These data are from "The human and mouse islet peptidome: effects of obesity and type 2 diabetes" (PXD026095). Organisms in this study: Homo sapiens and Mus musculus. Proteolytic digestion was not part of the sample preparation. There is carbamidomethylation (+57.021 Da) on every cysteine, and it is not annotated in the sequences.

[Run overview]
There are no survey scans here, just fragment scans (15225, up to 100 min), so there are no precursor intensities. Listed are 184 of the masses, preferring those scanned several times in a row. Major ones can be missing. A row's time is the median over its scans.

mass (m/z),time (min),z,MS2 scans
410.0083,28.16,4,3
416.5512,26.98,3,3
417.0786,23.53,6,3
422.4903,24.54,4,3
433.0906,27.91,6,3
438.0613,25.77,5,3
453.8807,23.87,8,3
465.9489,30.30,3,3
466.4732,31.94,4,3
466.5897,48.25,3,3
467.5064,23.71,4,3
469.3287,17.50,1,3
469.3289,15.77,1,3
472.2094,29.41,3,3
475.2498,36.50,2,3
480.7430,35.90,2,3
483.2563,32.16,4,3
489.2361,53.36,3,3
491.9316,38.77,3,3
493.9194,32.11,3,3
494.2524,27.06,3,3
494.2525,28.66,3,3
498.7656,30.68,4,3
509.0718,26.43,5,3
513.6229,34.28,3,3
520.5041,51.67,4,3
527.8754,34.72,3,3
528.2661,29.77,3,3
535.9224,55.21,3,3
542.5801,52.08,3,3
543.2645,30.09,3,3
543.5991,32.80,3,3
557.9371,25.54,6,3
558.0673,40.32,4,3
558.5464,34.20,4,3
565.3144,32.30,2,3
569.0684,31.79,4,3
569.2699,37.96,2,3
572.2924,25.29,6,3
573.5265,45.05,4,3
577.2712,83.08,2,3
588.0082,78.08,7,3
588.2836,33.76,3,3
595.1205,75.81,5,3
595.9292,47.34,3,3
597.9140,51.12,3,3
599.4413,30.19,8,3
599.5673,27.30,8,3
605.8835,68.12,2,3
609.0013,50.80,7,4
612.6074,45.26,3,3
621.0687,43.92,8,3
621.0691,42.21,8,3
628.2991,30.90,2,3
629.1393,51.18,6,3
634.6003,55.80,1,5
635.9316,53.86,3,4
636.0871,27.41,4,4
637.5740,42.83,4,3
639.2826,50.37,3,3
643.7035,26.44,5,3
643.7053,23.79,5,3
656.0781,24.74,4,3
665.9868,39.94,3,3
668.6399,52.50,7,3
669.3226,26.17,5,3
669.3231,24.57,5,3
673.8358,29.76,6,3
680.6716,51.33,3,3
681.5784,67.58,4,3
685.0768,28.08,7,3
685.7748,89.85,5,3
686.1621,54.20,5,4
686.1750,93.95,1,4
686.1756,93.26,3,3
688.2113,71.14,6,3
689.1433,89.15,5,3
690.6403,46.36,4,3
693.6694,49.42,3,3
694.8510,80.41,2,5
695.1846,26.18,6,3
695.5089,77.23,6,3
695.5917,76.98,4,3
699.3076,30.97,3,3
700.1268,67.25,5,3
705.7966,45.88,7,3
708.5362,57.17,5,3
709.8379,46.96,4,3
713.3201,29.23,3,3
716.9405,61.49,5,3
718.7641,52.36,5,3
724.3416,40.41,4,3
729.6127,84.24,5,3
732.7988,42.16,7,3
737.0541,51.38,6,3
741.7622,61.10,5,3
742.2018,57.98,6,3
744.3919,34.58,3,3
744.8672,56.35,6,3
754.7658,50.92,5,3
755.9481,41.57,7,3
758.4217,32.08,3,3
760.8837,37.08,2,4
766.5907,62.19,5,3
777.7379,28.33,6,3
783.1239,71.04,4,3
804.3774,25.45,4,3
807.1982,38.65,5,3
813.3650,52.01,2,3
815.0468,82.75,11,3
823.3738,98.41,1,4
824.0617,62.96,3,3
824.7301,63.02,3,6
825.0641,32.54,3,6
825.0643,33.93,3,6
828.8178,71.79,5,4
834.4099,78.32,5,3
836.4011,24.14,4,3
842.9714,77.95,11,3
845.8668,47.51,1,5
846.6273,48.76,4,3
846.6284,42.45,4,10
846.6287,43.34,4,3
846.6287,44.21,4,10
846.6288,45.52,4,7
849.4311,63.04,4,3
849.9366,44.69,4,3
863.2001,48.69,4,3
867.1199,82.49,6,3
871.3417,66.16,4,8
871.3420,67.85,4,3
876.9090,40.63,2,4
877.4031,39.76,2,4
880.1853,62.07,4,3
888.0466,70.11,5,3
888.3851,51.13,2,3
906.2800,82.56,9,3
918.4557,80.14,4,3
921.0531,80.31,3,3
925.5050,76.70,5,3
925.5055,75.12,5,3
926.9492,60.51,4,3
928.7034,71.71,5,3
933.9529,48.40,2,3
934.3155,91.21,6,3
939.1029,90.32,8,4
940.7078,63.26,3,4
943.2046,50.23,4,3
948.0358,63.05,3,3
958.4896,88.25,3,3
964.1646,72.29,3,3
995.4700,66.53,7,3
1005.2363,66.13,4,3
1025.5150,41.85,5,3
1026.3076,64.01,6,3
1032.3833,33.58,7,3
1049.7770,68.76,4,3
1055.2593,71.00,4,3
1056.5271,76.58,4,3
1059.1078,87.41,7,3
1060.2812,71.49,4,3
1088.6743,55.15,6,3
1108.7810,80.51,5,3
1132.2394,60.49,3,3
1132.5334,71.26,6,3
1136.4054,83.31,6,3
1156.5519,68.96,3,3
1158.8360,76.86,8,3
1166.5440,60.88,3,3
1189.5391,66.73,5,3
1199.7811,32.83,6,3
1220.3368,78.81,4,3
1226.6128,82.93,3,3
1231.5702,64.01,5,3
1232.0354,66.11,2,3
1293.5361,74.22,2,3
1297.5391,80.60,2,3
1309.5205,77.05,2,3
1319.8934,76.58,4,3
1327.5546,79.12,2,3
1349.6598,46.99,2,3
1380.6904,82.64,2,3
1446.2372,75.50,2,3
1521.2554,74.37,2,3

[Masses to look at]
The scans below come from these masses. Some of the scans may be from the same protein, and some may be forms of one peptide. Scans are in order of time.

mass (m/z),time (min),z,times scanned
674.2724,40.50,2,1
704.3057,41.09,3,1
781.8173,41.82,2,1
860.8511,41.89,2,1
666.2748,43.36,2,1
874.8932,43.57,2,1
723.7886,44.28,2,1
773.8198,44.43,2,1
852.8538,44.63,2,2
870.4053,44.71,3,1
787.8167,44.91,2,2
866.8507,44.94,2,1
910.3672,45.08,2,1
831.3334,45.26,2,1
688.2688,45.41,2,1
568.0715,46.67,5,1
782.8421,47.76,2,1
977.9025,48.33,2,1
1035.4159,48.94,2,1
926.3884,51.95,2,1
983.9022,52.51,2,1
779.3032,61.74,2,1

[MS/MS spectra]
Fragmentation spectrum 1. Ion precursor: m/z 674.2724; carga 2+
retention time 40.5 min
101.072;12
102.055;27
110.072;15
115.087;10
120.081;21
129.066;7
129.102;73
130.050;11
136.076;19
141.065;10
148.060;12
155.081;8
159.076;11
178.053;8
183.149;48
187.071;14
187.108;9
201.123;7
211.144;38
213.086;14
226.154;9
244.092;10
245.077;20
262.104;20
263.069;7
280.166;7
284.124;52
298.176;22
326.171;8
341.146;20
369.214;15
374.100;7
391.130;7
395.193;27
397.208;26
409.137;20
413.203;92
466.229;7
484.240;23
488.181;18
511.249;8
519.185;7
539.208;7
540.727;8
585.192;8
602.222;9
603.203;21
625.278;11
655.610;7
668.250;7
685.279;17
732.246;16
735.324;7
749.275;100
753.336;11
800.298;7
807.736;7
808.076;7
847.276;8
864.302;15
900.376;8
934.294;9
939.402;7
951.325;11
Peptide: ADPLSDPDQM(ox)NE (confidence 0.99)
Source protein: Pro-glucagon (GCG, P01275, Homo sapiens)
Matched peaks: 101.072 [Q immonium], 102.055 [E immonium], 130.050 [y1-H2O], 148.060 [y1], 159.076 [a2], 187.071 [b2], 244.092 [y2-H2O], 245.077 [y2-NH3], 262.104 [y2], 280.166 [internal-PLS-H2O], 284.124 [b3], 298.176 [internal-PLS], 326.171 [internal-DPL], 341.146 [internal-PDQ], 369.214 [a4], 391.130 [y3-H2O], 397.208 [b4], 409.137 [y3], 413.203 [internal-DPLS], 466.229 [b5-H2O], 484.240 [b5], 488.181 [internal-PDQM(ox)], 519.185 [y4-H2O], 602.222 [internal-PDQM(ox)N], 625.278 [internal-PLSDPD], 685.279 [y6-CH4SO], 732.246 [y6-NH3], 749.275 [y6], 800.298 [y7-CH4SO], 847.276 [y7-NH3], 864.302 [y7], 934.294 [y8-NH3], 939.402 [b9], 951.325 [y8]

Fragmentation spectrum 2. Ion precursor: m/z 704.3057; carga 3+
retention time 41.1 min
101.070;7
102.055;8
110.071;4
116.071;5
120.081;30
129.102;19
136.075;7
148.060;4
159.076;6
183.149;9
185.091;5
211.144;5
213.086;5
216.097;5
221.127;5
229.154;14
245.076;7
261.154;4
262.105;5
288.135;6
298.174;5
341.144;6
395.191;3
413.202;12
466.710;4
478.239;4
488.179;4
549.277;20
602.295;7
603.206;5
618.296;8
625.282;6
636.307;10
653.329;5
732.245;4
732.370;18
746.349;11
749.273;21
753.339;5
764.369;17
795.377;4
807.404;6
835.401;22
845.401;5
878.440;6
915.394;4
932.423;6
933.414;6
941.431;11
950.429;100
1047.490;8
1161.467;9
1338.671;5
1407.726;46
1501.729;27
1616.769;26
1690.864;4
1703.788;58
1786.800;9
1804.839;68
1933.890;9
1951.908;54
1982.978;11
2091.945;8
Relative to scan 1, the neutral mass is about 763.37 Da heavier. Recurring here: that scan's y1, y2 and y6. Moved by the same mass: scan 1's b2 to 950.429 (b9 here), b3 to 1047.490 (b10 here).
Peptide: RSFSASQADPLSDPDQM(ox)NE (confidence 0.98)
Source protein: Pro-glucagon (GCG, P01275, Homo sapiens)
Matched peaks: 101.070 [Q immonium], 102.055 [E immonium], 120.081 [F immonium], 148.060 [y1], 245.076 [y2-NH3], 262.105 [y2], 298.174 [internal-PLS], 341.144 [internal-PDQ], 413.202 [internal-DPLS], 466.710 [b9-H2O²⁺], 478.239 [b4], 488.179 [internal-PDQM(ox)], 549.277 [b5], 618.296 [b6-H2O], 625.282 [internal-PLSDPD], 636.307 [b6], 732.245 [y6-NH3], 746.349 [b7-H2O], 749.273 [y6], 764.369 [b7], 807.404 [a8], 835.401 [b8], 932.423 [b9-H2O], 933.414 [b9-NH3], 950.429 [b9], 1047.490 [b10], 1161.467 [y10]
Probably co-isolated: GTFTSDYSKYLDSRRAQD [z=3] - 159.076 [b2], 732.370 [y6], 1338.671 [y11], 1501.729 [y12], 1616.769 [y13], 1703.788 [y14], 1804.839 [y15], 1951.908 [y16]

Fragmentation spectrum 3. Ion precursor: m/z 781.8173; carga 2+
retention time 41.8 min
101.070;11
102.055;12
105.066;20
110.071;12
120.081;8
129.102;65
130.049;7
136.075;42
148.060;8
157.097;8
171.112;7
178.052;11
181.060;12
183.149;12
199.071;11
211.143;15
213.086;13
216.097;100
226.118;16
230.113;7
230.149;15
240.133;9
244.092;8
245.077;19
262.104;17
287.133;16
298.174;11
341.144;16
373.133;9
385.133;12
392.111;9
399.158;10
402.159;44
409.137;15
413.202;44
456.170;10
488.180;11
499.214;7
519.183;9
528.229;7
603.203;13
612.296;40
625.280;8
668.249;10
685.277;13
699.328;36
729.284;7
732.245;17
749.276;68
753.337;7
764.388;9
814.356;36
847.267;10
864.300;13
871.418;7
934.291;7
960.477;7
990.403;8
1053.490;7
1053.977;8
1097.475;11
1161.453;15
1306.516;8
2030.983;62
Against scan 1, the neutral mass is about 215.09 Da heavier. Shared peaks include scan 1's y1, y2, y3, y6 and y7. Shifted by that mass: that scan's b2 to 402.159 (b4 here), b3 to 499.214 (b5 here), b4 to 612.296 (b6 here), b5 to 699.328 (b7 here).
Peptide: SQADPLSDPDQM(ox)NE (confidence 0.99)
Source protein: Pro-glucagon (GCG, P01275, Homo sapiens)
Matched peaks: 101.070 [Q immonium], 102.055 [E immonium], 130.049 [y1-H2O], 148.060 [y1], 183.149 [internal-PL-CO], 199.071 [b2-NH3], 211.143 [internal-PL], 213.086 [internal-DP], 216.097 [b2], 244.092 [y2-H2O], 245.077 [y2-NH3], 262.104 [y2], 287.133 [b3], 298.174 [internal-PLS], 341.144 [internal-PDQ], 385.133 [b4-NH3], 392.111 [y3-NH3], 402.159 [b4], 409.137 [y3], 413.202 [internal-DPLS], 456.170 [internal-DPDQ], 488.180 [internal-PDQM(ox)], 499.214 [b5], 519.183 [y4-H2O], 612.296 [b6], 625.280 [internal-PLSDPD], 685.277 [y6-CH4SO], 699.328 [b7], 732.245 [y6-NH3], 749.276 [y6], 814.356 [b8], 847.267 [y7-NH3], 864.300 [y7], 1097.475 [y10-CH4SO], 1161.453 [y10]

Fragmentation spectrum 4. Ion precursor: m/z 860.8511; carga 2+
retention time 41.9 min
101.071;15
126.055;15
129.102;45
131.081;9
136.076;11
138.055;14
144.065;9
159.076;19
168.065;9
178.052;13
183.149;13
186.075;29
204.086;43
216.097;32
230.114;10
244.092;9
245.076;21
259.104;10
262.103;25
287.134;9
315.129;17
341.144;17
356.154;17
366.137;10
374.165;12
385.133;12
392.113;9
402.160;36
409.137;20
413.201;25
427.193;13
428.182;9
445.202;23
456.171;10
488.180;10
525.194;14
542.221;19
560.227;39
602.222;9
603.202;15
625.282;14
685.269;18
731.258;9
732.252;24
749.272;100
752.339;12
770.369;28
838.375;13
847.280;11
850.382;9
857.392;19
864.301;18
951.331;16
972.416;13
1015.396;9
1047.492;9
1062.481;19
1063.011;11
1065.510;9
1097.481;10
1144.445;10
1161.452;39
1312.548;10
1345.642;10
Against scan 3, the neutral mass is about 158.07 Da heavier. Recurring here: that scan's y2, y3, y6, y7 and y10. Moved by the same mass: that scan's b2 to 374.165 (b4 here), b3 to 445.202 (b5 here), b4 to 560.227 (b6 here), b6 to 770.369 (b8 here), b7 to 857.392 (b9 here).
Peptide: SASQADPLSDPDQM(ox)NE (confidence 0.99)
Source protein: Pro-glucagon (GCG, P01275, Homo sapiens)
Matched peaks: 101.071 [Q immonium], 131.081 [a2], 159.076 [b2], 216.097 [internal-SQ], 244.092 [y2-H2O], 245.076 [y2-NH3], 262.103 [y2], 287.134 [internal-ASQ], 315.129 [internal-QAD], 341.144 [internal-PDQ], 356.154 [b4-H2O], 374.165 [b4], 392.113 [y3-NH3], 402.160 [internal-SQAD], 409.137 [y3], 413.201 [internal-DPLS], 427.193 [b5-H2O], 428.182 [b5-NH3], 445.202 [b5], 456.171 [internal-DPDQ], 488.180 [internal-PDQM(ox)], 542.221 [b6-H2O], 560.227 [b6], 602.222 [internal-PDQM(ox)N], 625.282 [internal-PLSDPD], 731.258 [y6-H2O], 732.252 [y6-NH3], 749.272 [y6], 770.369 [b8], 847.280 [y7-NH3], 857.392 [b9], 864.301 [y7], 951.331 [y8], 972.416 [b10], 1144.445 [y10-NH3], 1161.452 [y10], 1312.548 [b13]

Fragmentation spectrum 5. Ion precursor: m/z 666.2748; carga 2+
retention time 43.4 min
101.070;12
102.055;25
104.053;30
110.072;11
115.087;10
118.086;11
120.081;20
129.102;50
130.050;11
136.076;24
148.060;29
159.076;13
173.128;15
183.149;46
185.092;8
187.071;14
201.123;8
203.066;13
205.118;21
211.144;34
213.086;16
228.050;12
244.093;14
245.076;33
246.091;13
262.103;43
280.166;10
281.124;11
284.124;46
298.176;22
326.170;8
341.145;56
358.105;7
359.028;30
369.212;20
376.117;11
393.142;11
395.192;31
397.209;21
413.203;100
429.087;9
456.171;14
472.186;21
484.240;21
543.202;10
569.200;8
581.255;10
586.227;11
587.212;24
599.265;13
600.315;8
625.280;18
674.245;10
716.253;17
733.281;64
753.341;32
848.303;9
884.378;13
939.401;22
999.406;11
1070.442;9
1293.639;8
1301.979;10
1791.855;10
Relative to scan 1, the neutral mass is about 16.00 Da lighter. Recurring here: that scan's b2, b3, b4, b5, b9, y1 and y2. Moved by the same mass: that scan's y3 to 393.142, y6 to 733.281, y7 to 848.303.
Peptide: ADPLSDPDQMNE (confidence 0.99)
Source protein: Pro-glucagon (GCG, P01275, Homo sapiens)
Matched peaks: 101.070 [Q immonium], 102.055 [E immonium], 104.053 [M immonium], 130.050 [y1-H2O], 148.060 [y1], 159.076 [a2], 187.071 [b2], 244.093 [y2-H2O], 245.076 [y2-NH3], 262.103 [y2], 280.166 [internal-PLS-H2O], 284.124 [b3], 298.176 [internal-PLS], 326.170 [internal-DPL], 341.145 [internal-PDQ], 369.212 [a4], 376.117 [y3-NH3], 393.142 [y3], 397.209 [b4], 413.203 [internal-DPLS], 456.171 [internal-DPDQ], 472.186 [internal-PDQM], 484.240 [b5], 581.255 [b6-H2O], 586.227 [internal-PDQMN], 599.265 [b6], 625.280 [internal-PLSDPD], 716.253 [y6-NH3], 733.281 [y6], 848.303 [y7], 939.401 [b9], 1070.442 [b10]

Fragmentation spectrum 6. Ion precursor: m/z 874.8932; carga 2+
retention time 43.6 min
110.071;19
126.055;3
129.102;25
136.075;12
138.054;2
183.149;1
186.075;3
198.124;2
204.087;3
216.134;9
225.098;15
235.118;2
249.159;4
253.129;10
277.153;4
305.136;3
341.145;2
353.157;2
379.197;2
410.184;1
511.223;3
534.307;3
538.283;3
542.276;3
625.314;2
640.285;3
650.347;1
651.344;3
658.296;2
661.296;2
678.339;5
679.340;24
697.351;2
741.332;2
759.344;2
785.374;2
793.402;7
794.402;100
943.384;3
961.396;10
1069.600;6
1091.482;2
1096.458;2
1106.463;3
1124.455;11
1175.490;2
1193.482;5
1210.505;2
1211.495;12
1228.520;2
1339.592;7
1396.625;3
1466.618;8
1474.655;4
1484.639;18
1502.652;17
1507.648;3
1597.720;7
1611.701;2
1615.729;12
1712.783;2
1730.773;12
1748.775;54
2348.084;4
Peptide: HSQGTFTSDYSKYLD (confidence 0.99)
Source protein: Pro-glucagon (GCG, P01275, Homo sapiens)
Matched peaks: 110.071 [H immonium], 136.075 [Y immonium], 225.098 [b2], 353.157 [b3], 379.197 [internal-YSK], 410.184 [b4], 511.223 [b5], 538.283 [y4], 625.314 [y5], 640.285 [b6-H2O], 658.296 [b6], 661.296 [b12-H2O²⁺], 741.332 [b7-H2O], 759.344 [b7], 943.384 [b9-H2O], 961.396 [b9], 1091.482 [y9], 1106.463 [b10-H2O], 1124.455 [b10], 1193.482 [b11-H2O], 1211.495 [b11], 1339.592 [b12], 1396.625 [y12], 1474.655 [a13], 1484.639 [b13-H2O], 1502.652 [b13], 1507.648 [y13-NH3], 1597.720 [b14-H2O], 1611.701 [y14], 1615.729 [b14], 1748.775 [precursor]

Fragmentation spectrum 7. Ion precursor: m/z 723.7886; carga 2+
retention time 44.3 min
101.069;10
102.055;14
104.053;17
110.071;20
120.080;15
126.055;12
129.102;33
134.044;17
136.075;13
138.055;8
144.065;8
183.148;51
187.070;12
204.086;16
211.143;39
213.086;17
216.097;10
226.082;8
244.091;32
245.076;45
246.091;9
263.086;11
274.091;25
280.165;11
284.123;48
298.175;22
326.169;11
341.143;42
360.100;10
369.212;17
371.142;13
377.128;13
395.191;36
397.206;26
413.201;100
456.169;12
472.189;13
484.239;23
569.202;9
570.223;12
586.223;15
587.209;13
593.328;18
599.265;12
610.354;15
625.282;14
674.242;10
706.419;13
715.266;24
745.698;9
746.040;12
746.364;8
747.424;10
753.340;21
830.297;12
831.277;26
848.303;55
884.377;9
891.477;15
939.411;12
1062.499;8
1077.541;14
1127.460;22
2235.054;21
Relative to scan 5, this peptide measures about 115.03 Da heavier. Recurring here: that scan's b2, b3, b4, b5, b6 and b9. Moved by the same mass: scan 5's y1 to 263.086 (y2 here), y2 to 377.128 (y3 here), y6 to 848.303 (y7 here).
Peptide: ADPLSDPDQMNED (confidence 0.99)
Source protein: Pro-glucagon (GCG, P01275, Homo sapiens)
Matched peaks: 101.069 [Q immonium], 102.055 [E immonium], 104.053 [M immonium], 134.044 [y1], 187.070 [b2], 245.076 [y2-H2O], 263.086 [y2], 280.165 [internal-PLS-H2O], 284.123 [b3], 298.175 [internal-PLS], 326.169 [internal-DPL], 341.143 [internal-PDQ], 360.100 [y3-NH3], 369.212 [a4], 377.128 [y3], 397.206 [b4], 413.201 [internal-DPLS], 456.169 [internal-DPDQ], 484.239 [b5], 586.223 [internal-PDQMN], 599.265 [b6], 625.282 [internal-PLSDPD], 715.266 [precursor-NH3²⁺], 830.297 [y7-H2O], 831.277 [y7-NH3], 848.303 [y7], 939.411 [b9]

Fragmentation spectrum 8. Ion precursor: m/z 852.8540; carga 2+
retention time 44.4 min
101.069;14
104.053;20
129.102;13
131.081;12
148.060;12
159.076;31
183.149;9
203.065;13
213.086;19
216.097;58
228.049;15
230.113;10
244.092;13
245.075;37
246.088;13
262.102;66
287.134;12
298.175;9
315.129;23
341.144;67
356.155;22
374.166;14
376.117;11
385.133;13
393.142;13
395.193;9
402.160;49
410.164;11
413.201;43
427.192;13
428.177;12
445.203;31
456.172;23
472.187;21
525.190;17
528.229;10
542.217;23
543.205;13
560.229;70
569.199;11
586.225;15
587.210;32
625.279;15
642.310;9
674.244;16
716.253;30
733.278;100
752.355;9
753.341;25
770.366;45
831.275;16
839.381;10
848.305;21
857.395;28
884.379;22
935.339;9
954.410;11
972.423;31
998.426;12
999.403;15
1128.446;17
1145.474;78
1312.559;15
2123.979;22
Compared with scan 4, the neutral mass is about 15.99 Da lighter. Shared peaks include scan 4's b4, b5, b6, b8, b9, b10, b13 and y2. Moved by the same mass: that scan's y3 to 393.142, y6 to 733.278, y7 to 848.305, y8 to 935.339, y10 to 1145.474.
Peptide: SASQADPLSDPDQMNE (confidence 0.99)
Source protein: Pro-glucagon (GCG, P01275, Homo sapiens)
Matched peaks: 101.069 [Q immonium], 104.053 [M immonium], 131.081 [a2], 148.060 [y1], 159.076 [b2], 203.065 [internal-SD], 213.086 [internal-DP], 216.097 [internal-SQ], 244.092 [y2-H2O], 245.075 [y2-NH3], 246.088 [internal-MN], 262.102 [y2], 287.134 [internal-ASQ], 298.175 [internal-PLS], 315.129 [internal-QAD], 341.144 [internal-PDQ], 356.155 [b4-H2O], 374.166 [b4], 376.117 [y3-NH3], 393.142 [y3], 402.160 [internal-SQAD], 413.201 [internal-DPLS], 427.192 [b5-H2O], 428.177 [b5-NH3], 445.203 [b5], 456.172 [internal-DPDQ], 472.187 [internal-PDQM], 542.217 [b6-H2O], 543.205 [b6-NH3], 560.229 [b6], 586.225 [internal-PDQMN], 625.279 [internal-PLSDPD], 716.253 [y6-NH3], 733.278 [y6], 752.355 [b8-H2O], 753.341 [b8-NH3], 770.366 [b8], 831.275 [y7-NH3], 839.381 [b9-H2O], 848.305 [y7], 857.395 [b9], 935.339 [y8], 954.410 [b10-H2O], 972.423 [b10], 1128.446 [y10-NH3], 1145.474 [y10], 1312.559 [b13]

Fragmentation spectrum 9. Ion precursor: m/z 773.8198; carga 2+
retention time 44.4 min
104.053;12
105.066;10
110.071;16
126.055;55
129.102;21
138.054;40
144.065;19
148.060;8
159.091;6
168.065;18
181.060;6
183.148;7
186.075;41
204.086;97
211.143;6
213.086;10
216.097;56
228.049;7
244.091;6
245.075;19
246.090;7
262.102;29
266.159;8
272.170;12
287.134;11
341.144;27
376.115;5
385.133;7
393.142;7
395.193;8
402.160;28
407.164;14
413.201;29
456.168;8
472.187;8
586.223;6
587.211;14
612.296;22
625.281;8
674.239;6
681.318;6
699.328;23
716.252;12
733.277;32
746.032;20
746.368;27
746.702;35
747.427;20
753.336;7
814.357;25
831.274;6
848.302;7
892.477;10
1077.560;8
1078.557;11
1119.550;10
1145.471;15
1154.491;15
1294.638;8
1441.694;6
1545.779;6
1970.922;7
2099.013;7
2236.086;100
Relative to scan 3, the neutral mass is about 16.00 Da lighter. Shared peaks include that scan's b2, b3, b4, b6, b7, b8, y1 and y2. Shifted by that mass: that scan's y3 to 393.142, y6 to 733.277, y7 to 848.302, y10 to 1145.471.
Peptide: SQADPLSDPDQMNE (confidence 0.99)
Source protein: Pro-glucagon (GCG, P01275, Homo sapiens)
Matched peaks: 104.053 [M immonium], 148.060 [y1], 216.097 [b2], 244.091 [y2-H2O], 245.075 [y2-NH3], 262.102 [y2], 287.134 [b3], 341.144 [internal-PDQ], 376.115 [y3-NH3], 385.133 [b4-NH3], 393.142 [y3], 402.160 [b4], 413.201 [internal-DPLS], 456.168 [internal-DPDQ], 472.187 [internal-PDQM], 586.223 [internal-PDQMN], 612.296 [b6], 625.281 [internal-PLSDPD], 681.318 [b7-H2O], 699.328 [b7], 716.252 [y6-NH3], 733.277 [y6], 814.357 [b8], 831.274 [y7-NH3], 848.302 [y7], 1145.471 [y10], 1154.491 [b11]

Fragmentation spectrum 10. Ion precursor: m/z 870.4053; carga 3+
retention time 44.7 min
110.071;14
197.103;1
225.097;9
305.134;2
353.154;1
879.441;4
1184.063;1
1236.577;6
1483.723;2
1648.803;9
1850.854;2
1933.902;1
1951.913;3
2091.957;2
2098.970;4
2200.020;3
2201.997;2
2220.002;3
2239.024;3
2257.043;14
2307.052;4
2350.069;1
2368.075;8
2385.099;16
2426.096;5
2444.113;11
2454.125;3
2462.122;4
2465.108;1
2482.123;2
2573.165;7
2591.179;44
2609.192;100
Compared with scan 6, this peptide measures about 860.42 Da heavier. Shared peaks include scan 6's b2 and b3. Moved by the same mass: that scan's y9 to 1951.913 (y16 here), y12 to 2257.043 (y19 here).
Peptide: HSQGTFTSDYSKYLDSRRAQDF (confidence 0.90)
Source protein: Pro-glucagon (GCG, P01275, Homo sapiens)
Matched peaks: 110.071 [H immonium], 197.103 [a2], 225.097 [b2], 353.154 [b3], 879.441 [y7], 1236.577 [y21²⁺], 1648.803 [y13], 1850.854 [y15], 1933.902 [y16-H2O], 1951.913 [y16], 2098.970 [y17], 2200.020 [y18], 2239.024 [y19-H2O], 2257.043 [y19], 2368.075 [y20-NH3], 2385.099 [y20], 2426.096 [b21-H2O], 2444.113 [b21], 2454.125 [y21-H2O], 2609.192 [precursor]

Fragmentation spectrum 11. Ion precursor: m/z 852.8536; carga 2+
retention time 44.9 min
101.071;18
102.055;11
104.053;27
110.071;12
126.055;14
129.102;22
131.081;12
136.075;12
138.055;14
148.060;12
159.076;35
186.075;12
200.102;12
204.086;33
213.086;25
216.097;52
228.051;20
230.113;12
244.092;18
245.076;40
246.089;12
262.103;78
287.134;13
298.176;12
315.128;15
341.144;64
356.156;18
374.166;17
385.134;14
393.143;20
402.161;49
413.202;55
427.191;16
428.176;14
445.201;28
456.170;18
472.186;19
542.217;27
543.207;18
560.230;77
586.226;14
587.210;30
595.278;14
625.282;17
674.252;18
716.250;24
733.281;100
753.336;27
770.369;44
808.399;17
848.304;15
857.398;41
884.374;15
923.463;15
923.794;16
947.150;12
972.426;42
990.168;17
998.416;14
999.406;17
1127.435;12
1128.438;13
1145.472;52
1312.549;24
The same precursor as scan 8. Shared peaks include scan 8's b9, b10, y1, y2, y3, y6, y7 and y10.
Peptide: SASQADPLSDPDQMNE (confidence 0.99)
Source protein: Pro-glucagon (GCG, P01275, Homo sapiens)
Matched peaks: 101.071 [Q immonium], 102.055 [E immonium], 104.053 [M immonium], 131.081 [a2], 148.060 [y1], 159.076 [b2], 200.102 [internal-QA], 213.086 [internal-DP], 216.097 [internal-SQ], 244.092 [y2-H2O], 245.076 [y2-NH3], 246.089 [internal-MN], 262.103 [y2], 287.134 [internal-ASQ], 298.176 [internal-PLS], 315.128 [internal-QAD], 341.144 [internal-PDQ], 356.156 [b4-H2O], 374.166 [b4], 393.143 [y3], 402.161 [internal-SQAD], 413.202 [internal-DPLS], 427.191 [b5-H2O], 428.176 [b5-NH3], 445.201 [b5], 456.170 [internal-DPDQ], 472.186 [internal-PDQM], 542.217 [b6-H2O], 543.207 [b6-NH3], 560.230 [b6], 586.226 [internal-PDQMN], 625.282 [internal-PLSDPD], 716.250 [y6-NH3], 733.281 [y6], 753.336 [b8-NH3], 770.369 [b8], 848.304 [y7], 857.398 [b9], 972.426 [b10], 1145.472 [y10]

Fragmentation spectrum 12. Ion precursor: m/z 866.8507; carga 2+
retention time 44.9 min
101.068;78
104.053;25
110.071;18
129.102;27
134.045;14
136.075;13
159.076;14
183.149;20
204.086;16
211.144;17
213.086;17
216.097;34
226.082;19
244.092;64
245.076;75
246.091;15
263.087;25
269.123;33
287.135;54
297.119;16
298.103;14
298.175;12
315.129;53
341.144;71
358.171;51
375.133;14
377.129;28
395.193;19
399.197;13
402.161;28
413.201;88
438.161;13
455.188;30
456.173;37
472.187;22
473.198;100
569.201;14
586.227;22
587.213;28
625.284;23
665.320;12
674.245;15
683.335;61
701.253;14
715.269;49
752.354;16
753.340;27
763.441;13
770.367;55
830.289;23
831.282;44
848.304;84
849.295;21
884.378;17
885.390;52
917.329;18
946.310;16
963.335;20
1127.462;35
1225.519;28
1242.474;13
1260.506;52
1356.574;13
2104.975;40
Relative to scan 7, the neutral mass is about 286.12 Da heavier. Recurring here: scan 7's y1, y2, y3 and y7. Shifted by that mass: scan 7's b2 to 473.198 (b5 here), b4 to 683.335 (b7 here), b5 to 770.367 (b8 here), b6 to 885.390 (b9 here).
Peptide: ASQADPLSDPDQMNED (confidence 0.99)
Source protein: Pro-glucagon (GCG, P01275, Homo sapiens)
Matched peaks: 104.053 [M immonium], 134.045 [y1], 159.076 [b2], 183.149 [internal-PL-CO], 211.144 [internal-PL], 213.086 [internal-DP], 216.097 [internal-SQ], 244.092 [internal-DQ], 245.076 [y2-H2O], 246.091 [internal-MN], 263.087 [y2], 269.123 [b3-H2O], 287.135 [b3], 298.175 [internal-PLS], 315.129 [internal-QAD], 341.144 [b4-NH3], 358.171 [b4], 375.133 [internal-DQM], 377.129 [y3], 402.161 [internal-SQAD], 413.201 [internal-DPLS], 455.188 [b5-H2O], 456.173 [b5-NH3], 472.187 [internal-PDQM], 473.198 [b5], 586.227 [internal-PDQMN], 625.284 [internal-PLSDPD], 665.320 [b7-H2O], 683.335 [b7], 715.269 [internal-PDQMNE], 752.354 [b8-H2O], 753.340 [b8-NH3], 770.367 [b8], 830.289 [y7-H2O], 831.282 [y7-NH3], 848.304 [y7], 885.390 [b9], 946.310 [y8-NH3], 963.335 [y8], 1260.506 [y11], 1356.574 [b13]

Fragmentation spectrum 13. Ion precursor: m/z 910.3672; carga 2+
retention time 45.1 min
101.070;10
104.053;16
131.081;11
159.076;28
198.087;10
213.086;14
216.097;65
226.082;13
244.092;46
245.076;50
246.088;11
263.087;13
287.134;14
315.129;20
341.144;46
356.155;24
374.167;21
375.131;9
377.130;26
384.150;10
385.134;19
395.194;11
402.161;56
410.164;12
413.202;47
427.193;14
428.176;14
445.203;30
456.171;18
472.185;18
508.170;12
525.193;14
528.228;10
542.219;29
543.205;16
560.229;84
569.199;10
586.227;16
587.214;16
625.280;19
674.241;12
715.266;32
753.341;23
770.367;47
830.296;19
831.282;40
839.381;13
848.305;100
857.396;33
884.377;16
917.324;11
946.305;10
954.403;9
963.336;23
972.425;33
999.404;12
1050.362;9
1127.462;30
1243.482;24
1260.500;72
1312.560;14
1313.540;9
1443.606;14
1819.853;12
Compared with scan 12, this peptide measures about 87.03 Da heavier. The peaks in common include that scan's y2, y3, y7, y8 and y11. Moved by the same mass: scan 12's b3 to 374.167 (b4 here), b4 to 445.203 (b5 here), b5 to 560.229 (b6 here), b7 to 770.367 (b8 here), b8 to 857.396 (b9 here).
Peptide: SASQADPLSDPDQMNED (confidence 0.99)
Source protein: Pro-glucagon (GCG, P01275, Homo sapiens)
Matched peaks: 101.070 [Q immonium], 104.053 [M immonium], 131.081 [a2], 159.076 [b2], 198.087 [internal-SQ-H2O], 213.086 [internal-DP], 216.097 [internal-SQ], 244.092 [internal-DQ], 245.076 [y2-H2O], 246.088 [internal-MN], 263.087 [y2], 287.134 [internal-ASQ], 315.129 [internal-QAD], 341.144 [internal-PDQ], 356.155 [b4-H2O], 374.167 [b4], 375.131 [internal-DQM], 377.130 [y3], 402.161 [internal-SQAD], 413.202 [internal-DPLS], 427.193 [b5-H2O], 428.176 [b5-NH3], 445.203 [b5], 456.171 [internal-DPDQ], 472.185 [internal-PDQM], 508.170 [y4], 542.219 [b6-H2O], 543.205 [b6-NH3], 560.229 [b6], 586.227 [internal-PDQMN], 625.280 [internal-PLSDPD], 715.266 [internal-PDQMNE], 753.341 [b8-NH3], 770.367 [b8], 830.296 [y7-H2O], 831.282 [y7-NH3], 839.381 [b9-H2O], 848.305 [y7], 857.396 [b9], 946.305 [y8-NH3], 963.336 [y8], 972.425 [b10], 1050.362 [y9], 1243.482 [y11-NH3], 1260.500 [y11], 1312.560 [b13], 1443.606 [b14]

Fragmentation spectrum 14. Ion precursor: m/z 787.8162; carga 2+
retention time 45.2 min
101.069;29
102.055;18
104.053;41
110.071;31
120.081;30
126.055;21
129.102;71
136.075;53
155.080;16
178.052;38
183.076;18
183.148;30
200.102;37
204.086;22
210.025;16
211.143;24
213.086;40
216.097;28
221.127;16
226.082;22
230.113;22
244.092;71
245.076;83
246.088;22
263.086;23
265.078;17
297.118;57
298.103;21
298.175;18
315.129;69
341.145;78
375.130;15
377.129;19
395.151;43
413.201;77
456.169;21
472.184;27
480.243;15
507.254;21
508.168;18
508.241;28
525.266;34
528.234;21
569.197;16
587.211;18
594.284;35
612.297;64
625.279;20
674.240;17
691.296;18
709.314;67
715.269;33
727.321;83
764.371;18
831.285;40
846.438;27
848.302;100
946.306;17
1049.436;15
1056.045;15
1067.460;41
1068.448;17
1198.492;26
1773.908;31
Against scan 7, the neutral mass is about 128.06 Da heavier. The peaks in common include scan 7's y2, y3 and y7. Shifted by that mass: that scan's b2 to 315.129 (b3 here), b4 to 525.266 (b5 here), b5 to 612.297 (b6 here), b6 to 727.321 (b7 here), b9 to 1067.460 (b10 here).
Peptide: QADPLSDPDQMNED (confidence 0.99)
Source protein: Pro-glucagon (GCG, P01275, Homo sapiens)
Matched peaks: 101.069 [a1], 102.055 [E immonium], 104.053 [M immonium], 183.076 [b2-NH3], 183.148 [internal-PL-CO], 200.102 [b2], 211.143 [internal-PL], 213.086 [internal-DP], 216.097 [internal-DQ-CO], 244.092 [internal-DQ], 245.076 [y2-H2O], 246.088 [internal-MN], 263.086 [y2], 297.118 [b3-H2O], 298.103 [b3-NH3], 298.175 [internal-PLS], 315.129 [b3], 341.145 [internal-PDQ], 375.130 [internal-DQM], 377.129 [y3], 395.151 [b4-NH3], 413.201 [internal-DPLS], 456.169 [internal-DPDQ], 472.184 [internal-PDQM], 507.254 [b5-H2O], 508.168 [y4], 508.241 [b5-NH3], 525.266 [b5], 594.284 [b6-H2O], 612.297 [b6], 625.279 [internal-PLSDPD], 709.314 [b7-H2O], 715.269 [internal-PDQMNE], 727.321 [b7], 831.285 [y7-NH3], 848.302 [y7], 946.306 [y8-NH3], 1067.460 [b10], 1198.492 [b11]

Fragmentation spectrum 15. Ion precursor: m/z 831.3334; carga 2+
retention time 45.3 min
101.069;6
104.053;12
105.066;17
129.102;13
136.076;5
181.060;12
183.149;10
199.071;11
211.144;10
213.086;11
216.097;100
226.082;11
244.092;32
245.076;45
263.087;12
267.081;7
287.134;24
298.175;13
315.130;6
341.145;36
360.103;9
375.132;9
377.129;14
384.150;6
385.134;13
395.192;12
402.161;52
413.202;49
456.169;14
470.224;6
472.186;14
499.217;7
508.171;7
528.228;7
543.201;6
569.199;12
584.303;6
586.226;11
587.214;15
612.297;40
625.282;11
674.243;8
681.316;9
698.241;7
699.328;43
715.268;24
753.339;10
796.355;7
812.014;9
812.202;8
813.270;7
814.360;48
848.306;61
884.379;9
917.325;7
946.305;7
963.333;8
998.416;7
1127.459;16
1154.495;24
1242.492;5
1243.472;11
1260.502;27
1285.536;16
Relative to scan 12, this peptide measures about 71.03 Da lighter. Recurring here: scan 12's y2, y3, y7, y8 and y11. Moved by the same mass: scan 12's b3 to 216.097 (b2 here), b4 to 287.134 (b3 here), b5 to 402.161 (b4 here), b7 to 612.297 (b6 here), b8 to 699.328 (b7 here).
Peptide: SQADPLSDPDQMNED (confidence 0.99)
Source protein: Pro-glucagon (GCG, P01275, Homo sapiens)
Matched peaks: 101.069 [Q immonium], 104.053 [M immonium], 183.149 [internal-PL-CO], 199.071 [b2-NH3], 211.144 [internal-PL], 213.086 [internal-DP], 216.097 [b2], 244.092 [internal-DQ], 245.076 [y2-H2O], 263.087 [y2], 287.134 [b3], 298.175 [internal-PLS], 315.130 [internal-QAD], 341.145 [internal-PDQ], 360.103 [y3-NH3], 375.132 [internal-DQM], 377.129 [y3], 384.150 [b4-H2O], 385.134 [b4-NH3], 402.161 [b4], 413.202 [internal-DPLS], 456.169 [internal-DPDQ], 472.186 [internal-PDQM], 499.217 [b5], 508.171 [y4], 584.303 [a6], 586.226 [internal-PDQMN], 612.297 [b6], 625.282 [internal-PLSDPD], 681.316 [b7-H2O], 699.328 [b7], 715.268 [internal-PDQMNE], 814.360 [b8], 848.306 [y7], 946.305 [y8-NH3], 963.333 [y8], 1154.495 [b11], 1242.492 [y11-H2O], 1243.472 [y11-NH3], 1260.502 [y11], 1285.536 [b12]

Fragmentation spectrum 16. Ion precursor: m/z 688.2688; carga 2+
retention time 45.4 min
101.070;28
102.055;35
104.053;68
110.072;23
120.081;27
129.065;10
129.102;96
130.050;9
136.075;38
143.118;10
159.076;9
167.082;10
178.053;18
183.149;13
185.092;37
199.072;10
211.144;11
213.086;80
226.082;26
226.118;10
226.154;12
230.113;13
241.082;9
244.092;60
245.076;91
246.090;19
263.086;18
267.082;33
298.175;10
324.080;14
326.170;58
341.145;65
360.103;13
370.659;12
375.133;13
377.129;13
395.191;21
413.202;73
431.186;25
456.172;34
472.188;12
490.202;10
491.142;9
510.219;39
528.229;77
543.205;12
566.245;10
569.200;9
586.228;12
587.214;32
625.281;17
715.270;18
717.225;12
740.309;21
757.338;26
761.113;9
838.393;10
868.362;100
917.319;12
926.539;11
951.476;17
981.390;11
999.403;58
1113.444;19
Against scan 7, the neutral mass is about 71.04 Da lighter. Recurring here: that scan's y2 and y3. Shifted by that mass: that scan's b3 to 213.086 (b2 here), b4 to 326.170 (b3 here), b5 to 413.202 (b4 here), b6 to 528.229 (b5 here), b9 to 868.362 (b8 here).
Peptide: DPLSDPDQMNED (confidence 0.99)
Source protein: Pro-glucagon (GCG, P01275, Homo sapiens)
Matched peaks: 101.070 [Q immonium], 102.055 [E immonium], 104.053 [M immonium], 183.149 [internal-PL-CO], 185.092 [a2], 211.144 [internal-PL], 213.086 [b2], 244.092 [internal-DQ], 245.076 [y2-H2O], 246.090 [internal-MN], 263.086 [y2], 298.175 [a3], 326.170 [b3], 341.145 [internal-PDQ], 360.103 [y3-NH3], 375.133 [internal-DQM], 377.129 [y3], 395.191 [b4-H2O], 413.202 [b4], 456.172 [internal-DPDQ], 472.188 [internal-PDQM], 491.142 [y4-NH3], 510.219 [b5-H2O], 528.229 [b5], 586.228 [internal-PDQMN], 625.281 [b6], 715.270 [internal-PDQMNE], 740.309 [b7], 868.362 [b8], 981.390 [b9-H2O], 999.403 [b9], 1113.444 [b10]

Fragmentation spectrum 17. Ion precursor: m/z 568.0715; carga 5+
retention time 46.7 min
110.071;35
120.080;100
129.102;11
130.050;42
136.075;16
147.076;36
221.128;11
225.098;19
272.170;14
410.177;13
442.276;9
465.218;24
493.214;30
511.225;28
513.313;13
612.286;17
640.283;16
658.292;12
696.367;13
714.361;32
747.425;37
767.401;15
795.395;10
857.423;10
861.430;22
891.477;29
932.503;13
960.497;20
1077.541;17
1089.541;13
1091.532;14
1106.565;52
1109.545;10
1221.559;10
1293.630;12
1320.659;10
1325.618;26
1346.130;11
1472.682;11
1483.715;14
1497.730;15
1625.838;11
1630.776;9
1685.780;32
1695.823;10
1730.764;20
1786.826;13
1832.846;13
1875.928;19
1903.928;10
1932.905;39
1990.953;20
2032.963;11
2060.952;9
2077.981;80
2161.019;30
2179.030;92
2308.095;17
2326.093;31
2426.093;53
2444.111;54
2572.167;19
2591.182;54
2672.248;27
Relative to scan 10, the neutral mass is about 227.13 Da heavier. Recurring here: scan 10's b2 and b21. Shifted by that mass: scan 10's y7 to 1106.565 (y9 here), y13 to 1875.928 (y15 here), y15 to 2077.981 (y17 here), y16 to 2179.030 (y18 here), y17 to 2326.093 (y19 here).
Peptide: HSQGTFTSDYSKYLDSRRAQDFVQ (confidence 0.99)
Source protein: Pro-glucagon (GCG, P01275, Homo sapiens)
Matched peaks: 110.071 [H immonium], 120.080 [F immonium], 130.050 [y1-NH3], 136.075 [Y immonium], 147.076 [y1], 225.098 [b2], 410.177 [b4], 493.214 [b5-H2O], 511.225 [b5], 640.283 [b6-H2O], 658.292 [b6], 1089.541 [y9-NH3], 1106.565 [y9], 1497.730 [y12], 1625.838 [y13], 1730.764 [b15], 1875.928 [y15], 1990.953 [y16], 2060.952 [y17-NH3], 2077.981 [y17], 2161.019 [y18-H2O], 2179.030 [y18], 2308.095 [y19-H2O], 2326.093 [y19], 2426.093 [b21-H2O], 2444.111 [b21], 2591.182 [b22], 2672.248 [b23-H2O]

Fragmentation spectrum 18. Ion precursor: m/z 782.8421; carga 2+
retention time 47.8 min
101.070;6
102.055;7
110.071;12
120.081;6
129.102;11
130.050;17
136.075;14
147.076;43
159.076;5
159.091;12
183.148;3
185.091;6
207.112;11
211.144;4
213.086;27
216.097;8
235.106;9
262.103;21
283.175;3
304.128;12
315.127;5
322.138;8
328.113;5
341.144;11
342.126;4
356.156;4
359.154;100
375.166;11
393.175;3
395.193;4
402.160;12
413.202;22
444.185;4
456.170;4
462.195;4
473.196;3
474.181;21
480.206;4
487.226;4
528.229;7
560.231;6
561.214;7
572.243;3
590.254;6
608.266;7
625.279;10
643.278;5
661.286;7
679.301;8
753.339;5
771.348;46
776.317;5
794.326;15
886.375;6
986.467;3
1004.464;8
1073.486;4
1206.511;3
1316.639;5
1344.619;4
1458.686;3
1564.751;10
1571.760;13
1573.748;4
Peptide: SFSASQADPLSDPDQ (confidence 0.99)
Source protein: Pro-glucagon (GCG, P01275, Homo sapiens)
Matched peaks: 101.070 [Q immonium], 120.081 [F immonium], 130.050 [y1-NH3], 147.076 [y1], 159.076 [internal-SA], 183.148 [internal-PL-CO], 185.091 [internal-DP-CO], 207.112 [a2], 211.144 [internal-PL], 213.086 [internal-DP], 216.097 [internal-SQ], 235.106 [b2], 262.103 [y2], 304.128 [b3-H2O], 315.127 [internal-QAD], 322.138 [b3], 328.113 [internal-DPD], 341.144 [y3-H2O], 342.126 [y3-NH3], 359.154 [y3], 375.166 [b4-H2O], 393.175 [b4], 402.160 [internal-SQAD], 413.202 [internal-DPLS], 456.170 [y4-H2O], 462.195 [b5-H2O], 474.181 [y4], 480.206 [b5], 561.214 [y5], 590.254 [b6-H2O], 608.266 [b6], 625.279 [internal-PLSDPD], 661.286 [b7-H2O], 679.301 [b7], 753.339 [y7-H2O], 771.348 [y7], 776.317 [b8-H2O], 794.326 [b8], 886.375 [y8], 1004.464 [b10], 1073.486 [b11-H2O]

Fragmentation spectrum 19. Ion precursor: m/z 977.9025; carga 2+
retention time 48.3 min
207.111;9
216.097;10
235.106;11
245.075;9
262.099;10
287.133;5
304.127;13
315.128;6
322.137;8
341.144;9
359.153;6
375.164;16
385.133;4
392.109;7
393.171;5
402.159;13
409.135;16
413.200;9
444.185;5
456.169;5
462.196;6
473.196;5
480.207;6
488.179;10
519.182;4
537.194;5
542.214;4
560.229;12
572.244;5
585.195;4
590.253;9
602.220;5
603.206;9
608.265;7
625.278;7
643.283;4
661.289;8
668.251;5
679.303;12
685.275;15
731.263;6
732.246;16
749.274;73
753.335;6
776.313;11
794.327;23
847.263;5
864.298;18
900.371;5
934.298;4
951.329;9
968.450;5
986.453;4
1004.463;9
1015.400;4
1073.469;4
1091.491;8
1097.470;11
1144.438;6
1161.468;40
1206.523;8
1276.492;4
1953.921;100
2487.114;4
Compared with scan 2, this peptide measures about 156.10 Da lighter. The peaks in common include scan 2's y2, y6 and y10. Shifted by that mass: that scan's b4 to 322.137 (b3 here), b5 to 393.171 (b4 here), b6 to 480.207 (b5 here), b7 to 608.265 (b6 here), b8 to 679.303 (b7 here).
Peptide: SFSASQADPLSDPDQM(ox)NE (confidence 0.99)
Source protein: Pro-glucagon (GCG, P01275, Homo sapiens)
Matched peaks: 207.111 [a2], 216.097 [internal-SQ], 235.106 [b2], 245.075 [y2-NH3], 262.099 [y2], 287.133 [internal-ASQ], 304.127 [b3-H2O], 315.128 [internal-QAD], 322.137 [b3], 341.144 [internal-PDQ], 375.164 [b4-H2O], 392.109 [y3-NH3], 393.171 [b4], 402.159 [internal-SQAD], 409.135 [y3], 413.200 [internal-DPLS], 456.169 [internal-DPDQ], 462.196 [b5-H2O], 473.196 [y4-CH4SO], 480.207 [b5], 488.179 [internal-PDQM(ox)], 519.182 [y4-H2O], 537.194 [y4], 590.253 [b6-H2O], 602.220 [internal-PDQM(ox)N], 608.265 [b6], 625.278 [internal-PLSDPD], 661.289 [b7-H2O], 679.303 [b7], 685.275 [y6-CH4SO], 731.263 [y6-H2O], 732.246 [y6-NH3], 749.274 [y6], 776.313 [b8-H2O], 794.327 [b8], 847.263 [y7-NH3], 864.298 [y7], 934.298 [y8-NH3], 951.329 [y8], 986.453 [b10-H2O], 1004.463 [b10], 1091.491 [b11], 1097.470 [y10-CH4SO], 1144.438 [y10-NH3], 1161.468 [y10], 1206.523 [b12], 1276.492 [y11]

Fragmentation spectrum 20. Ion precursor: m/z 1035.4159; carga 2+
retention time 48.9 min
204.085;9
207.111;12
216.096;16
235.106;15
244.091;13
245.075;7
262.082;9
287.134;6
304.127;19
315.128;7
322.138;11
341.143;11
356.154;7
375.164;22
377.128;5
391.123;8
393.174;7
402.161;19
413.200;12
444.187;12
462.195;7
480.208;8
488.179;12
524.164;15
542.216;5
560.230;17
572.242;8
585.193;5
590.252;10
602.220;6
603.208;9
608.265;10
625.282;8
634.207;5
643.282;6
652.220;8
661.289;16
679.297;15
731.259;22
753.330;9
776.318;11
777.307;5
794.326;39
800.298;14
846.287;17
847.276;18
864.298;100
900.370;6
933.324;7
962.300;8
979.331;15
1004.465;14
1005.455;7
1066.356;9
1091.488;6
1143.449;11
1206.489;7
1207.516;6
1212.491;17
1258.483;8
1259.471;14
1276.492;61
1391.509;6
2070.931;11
Compared with scan 19, this peptide measures about 115.03 Da heavier. Shared peaks include scan 19's b3, b4, b5, b6, b7, b8, b10 and b11. Moved by the same mass: that scan's y2 to 377.128 (y3 here), y3 to 524.164 (y4 here), y4 to 652.220 (y5 here), y6 to 864.298 (y7 here), y7 to 979.331 (y8 here).
Peptide: SFSASQADPLSDPDQM(ox)NED (confidence 0.99)
Source protein: Pro-glucagon (GCG, P01275, Homo sapiens)
Matched peaks: 207.111 [a2], 216.096 [internal-SQ], 235.106 [b2], 244.091 [internal-DQ], 245.075 [y2-H2O], 262.082 [internal-M(ox)N], 287.134 [internal-ASQ], 304.127 [b3-H2O], 315.128 [internal-QAD], 322.138 [b3], 341.143 [internal-PDQ], 375.164 [b4-H2O], 377.128 [y3], 391.123 [internal-DQM(ox)], 393.174 [b4], 402.161 [internal-SQAD], 413.200 [internal-DPLS], 462.195 [b5-H2O], 480.208 [b5], 488.179 [internal-PDQM(ox)], 524.164 [y4], 590.252 [b6-H2O], 602.220 [internal-PDQM(ox)N], 608.265 [b6], 625.282 [internal-PLSDPD], 634.207 [y5-H2O], 652.220 [y5], 661.289 [b7-H2O], 679.297 [b7], 731.259 [internal-PDQM(ox)NE], 776.318 [b8-H2O], 777.307 [b8-NH3], 794.326 [b8], 800.298 [y7-CH4SO], 846.287 [y7-H2O], 847.276 [y7-NH3], 864.298 [y7], 962.300 [y8-NH3], 979.331 [y8], 1004.465 [b10], 1066.356 [y9], 1091.488 [b11], 1212.491 [y11-CH4SO], 1258.483 [y11-H2O], 1259.471 [y11-NH3], 1276.492 [y11], 1391.509 [y12]

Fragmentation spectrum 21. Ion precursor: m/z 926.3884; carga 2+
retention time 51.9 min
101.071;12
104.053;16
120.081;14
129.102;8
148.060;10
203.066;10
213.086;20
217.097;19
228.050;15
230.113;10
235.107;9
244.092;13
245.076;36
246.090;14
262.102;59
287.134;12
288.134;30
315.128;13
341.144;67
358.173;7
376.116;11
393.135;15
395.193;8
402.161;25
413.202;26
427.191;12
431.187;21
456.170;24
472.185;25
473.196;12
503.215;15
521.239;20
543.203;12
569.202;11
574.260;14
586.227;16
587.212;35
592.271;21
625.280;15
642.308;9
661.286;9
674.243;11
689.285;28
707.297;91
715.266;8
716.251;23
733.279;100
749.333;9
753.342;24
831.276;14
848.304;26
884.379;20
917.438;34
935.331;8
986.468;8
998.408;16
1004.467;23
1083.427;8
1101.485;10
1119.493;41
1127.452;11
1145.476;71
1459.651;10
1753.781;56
Relative to scan 8, this peptide measures about 147.07 Da heavier. Recurring here: scan 8's y1, y2, y6, y7, y8 and y10. Shifted by that mass: that scan's b4 to 521.239 (b5 here), b5 to 592.271 (b6 here), b6 to 707.297 (b7 here), b8 to 917.438 (b9 here), b9 to 1004.467 (b10 here).
Peptide: FSASQADPLSDPDQMNE (confidence 0.99)
Source protein: Pro-glucagon (GCG, P01275, Homo sapiens)
Matched peaks: 101.071 [Q immonium], 104.053 [M immonium], 120.081 [F immonium], 148.060 [y1], 203.066 [internal-SD], 213.086 [internal-DP], 217.097 [b2-H2O], 235.107 [b2], 244.092 [y2-H2O], 245.076 [y2-NH3], 246.090 [internal-MN], 262.102 [y2], 287.134 [internal-ASQ], 288.134 [b3-H2O], 315.128 [internal-QAD], 341.144 [internal-PDQ], 358.173 [internal-ASQA], 376.116 [y3-NH3], 402.161 [internal-SQAD], 413.202 [internal-DPLS], 456.170 [internal-DPDQ], 472.185 [internal-PDQM], 521.239 [b5], 574.260 [b6-H2O], 586.227 [internal-PDQMN], 592.271 [b6], 625.280 [internal-PLSDPD], 689.285 [b7-H2O], 707.297 [b7], 715.266 [y6-H2O], 716.251 [y6-NH3], 733.279 [y6], 831.276 [y7-NH3], 848.304 [y7], 917.438 [b9], 935.331 [y8], 986.468 [b10-H2O], 1004.467 [b10], 1101.485 [b11-H2O], 1119.493 [b11], 1127.452 [y10-H2O], 1145.476 [y10]

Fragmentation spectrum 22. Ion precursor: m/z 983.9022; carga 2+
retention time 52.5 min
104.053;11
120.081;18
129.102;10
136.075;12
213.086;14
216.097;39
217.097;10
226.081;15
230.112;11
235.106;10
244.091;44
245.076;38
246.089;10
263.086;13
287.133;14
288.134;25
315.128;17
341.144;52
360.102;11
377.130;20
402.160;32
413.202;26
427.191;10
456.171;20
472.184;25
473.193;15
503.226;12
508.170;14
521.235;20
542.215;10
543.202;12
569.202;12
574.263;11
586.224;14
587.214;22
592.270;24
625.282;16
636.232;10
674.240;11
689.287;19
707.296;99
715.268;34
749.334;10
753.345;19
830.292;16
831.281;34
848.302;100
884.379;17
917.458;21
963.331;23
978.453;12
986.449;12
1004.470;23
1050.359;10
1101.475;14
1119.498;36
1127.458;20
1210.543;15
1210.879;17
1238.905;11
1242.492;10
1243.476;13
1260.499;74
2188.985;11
Compared with scan 21, the neutral mass is about 115.03 Da heavier. Recurring here: that scan's b2, b5, b6, b7, b10 and b11. Shifted by that mass: that scan's y1 to 263.086 (y2 here), y2 to 377.130 (y3 here), y6 to 848.302 (y7 here), y7 to 963.331 (y8 here), y8 to 1050.359 (y9 here).
Peptide: FSASQADPLSDPDQMNED (confidence 0.99)
Source protein: Pro-glucagon (GCG, P01275, Homo sapiens)
Matched peaks: 104.053 [M immonium], 120.081 [F immonium], 213.086 [internal-DP], 216.097 [internal-SQ], 217.097 [b2-H2O], 235.106 [b2], 244.091 [internal-DQ], 245.076 [y2-H2O], 246.089 [internal-MN], 263.086 [y2], 287.133 [internal-ASQ], 288.134 [b3-H2O], 315.128 [internal-QAD], 341.144 [internal-PDQ], 360.102 [y3-NH3], 377.130 [y3], 402.160 [internal-SQAD], 413.202 [internal-DPLS], 456.171 [internal-DPDQ], 472.184 [internal-PDQM], 503.226 [b5-H2O], 508.170 [y4], 521.235 [b5], 574.263 [b6-H2O], 586.224 [internal-PDQMN], 592.270 [b6], 625.282 [internal-PLSDPD], 636.232 [y5], 689.287 [b7-H2O], 707.296 [b7], 715.268 [internal-PDQMNE], 830.292 [y7-H2O], 831.281 [y7-NH3], 848.302 [y7], 963.331 [y8], 986.449 [b10-H2O], 1004.470 [b10], 1050.359 [y9], 1101.475 [b11-H2O], 1119.498 [b11], 1242.492 [y11-H2O], 1243.476 [y11-NH3], 1260.499 [y11]

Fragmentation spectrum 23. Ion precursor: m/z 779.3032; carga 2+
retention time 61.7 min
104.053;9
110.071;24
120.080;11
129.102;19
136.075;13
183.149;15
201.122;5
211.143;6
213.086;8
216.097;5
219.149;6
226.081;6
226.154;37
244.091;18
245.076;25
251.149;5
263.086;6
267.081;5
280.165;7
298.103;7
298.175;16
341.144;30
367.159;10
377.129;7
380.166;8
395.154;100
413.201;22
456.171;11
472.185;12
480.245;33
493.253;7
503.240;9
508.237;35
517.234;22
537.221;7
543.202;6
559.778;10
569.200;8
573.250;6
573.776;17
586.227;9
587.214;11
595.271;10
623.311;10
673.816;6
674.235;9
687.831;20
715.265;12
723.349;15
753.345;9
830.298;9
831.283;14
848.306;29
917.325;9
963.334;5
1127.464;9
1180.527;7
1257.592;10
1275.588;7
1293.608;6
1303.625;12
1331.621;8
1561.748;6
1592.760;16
Relative to scan 14, this peptide measures about 17.03 Da lighter. The peaks in common include scan 14's y2, y3 and y7. Moved by the same mass: scan 14's b3 to 298.103, b5 to 508.237, b6 to 595.271.
Peptide: (pyro)-QADPLSDPDQMNED (confidence 0.99)
Source protein: Pro-glucagon (GCG, P01275, Homo sapiens)
Matched peaks: 104.053 [M immonium], 245.076 [y2-H2O], 263.086 [y2], 280.165 [internal-PLS-H2O], 298.103 [b3], 298.175 [internal-PLS], 341.144 [internal-PDQ], 367.159 [a4], 377.129 [y3], 395.154 [b4], 413.201 [internal-DPLS], 456.171 [internal-DPDQ], 472.185 [internal-PDQM], 480.245 [a5], 508.237 [b5], 586.227 [internal-PDQMN], 595.271 [b6], 715.265 [internal-PDQMNE], 830.298 [y7-H2O], 831.283 [y7-NH3], 848.306 [y7], 963.334 [y8]

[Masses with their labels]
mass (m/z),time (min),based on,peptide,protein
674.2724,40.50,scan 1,ADPLSDPDQM(ox)NE,GCG
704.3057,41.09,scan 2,RSFSASQADPLSDPDQM(ox)NE,GCG
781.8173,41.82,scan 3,SQADPLSDPDQM(ox)NE,GCG
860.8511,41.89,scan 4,SASQADPLSDPDQM(ox)NE,GCG
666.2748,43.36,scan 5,ADPLSDPDQMNE,GCG
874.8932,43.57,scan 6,HSQGTFTSDYSKYLD,GCG
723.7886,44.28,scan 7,ADPLSDPDQMNED,GCG
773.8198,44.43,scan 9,SQADPLSDPDQMNE,GCG
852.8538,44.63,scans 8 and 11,SASQADPLSDPDQMNE,GCG
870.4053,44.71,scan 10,HSQGTFTSDYSKYLDSRRAQDF,GCG
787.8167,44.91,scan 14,QADPLSDPDQMNED,GCG
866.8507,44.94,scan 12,ASQADPLSDPDQMNED,GCG
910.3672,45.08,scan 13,SASQADPLSDPDQMNED,GCG
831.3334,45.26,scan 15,SQADPLSDPDQMNED,GCG
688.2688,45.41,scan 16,DPLSDPDQMNED,GCG
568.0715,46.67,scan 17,HSQGTFTSDYSKYLDSRRAQDFVQ,GCG
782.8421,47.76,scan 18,SFSASQADPLSDPDQ,GCG
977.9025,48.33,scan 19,SFSASQADPLSDPDQM(ox)NE,GCG
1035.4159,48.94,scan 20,SFSASQADPLSDPDQM(ox)NED,GCG
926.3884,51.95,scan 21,FSASQADPLSDPDQMNE,GCG
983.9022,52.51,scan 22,FSASQADPLSDPDQMNED,GCG
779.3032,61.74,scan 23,(pyro)-QADPLSDPDQMNED,GCG

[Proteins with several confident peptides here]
- Scans 1, 2, 3, 4, 5, 6, 7, 8, 9, 10, 11, 12, 13, 14, 15, 16, 17, 18, 19, 20, 21, 22 and 23: 18 peptides of Pro-glucagon (GCG, P01275, Homo sapiens). These scans cover residues 31-50 and 53-76 of its 180 residues.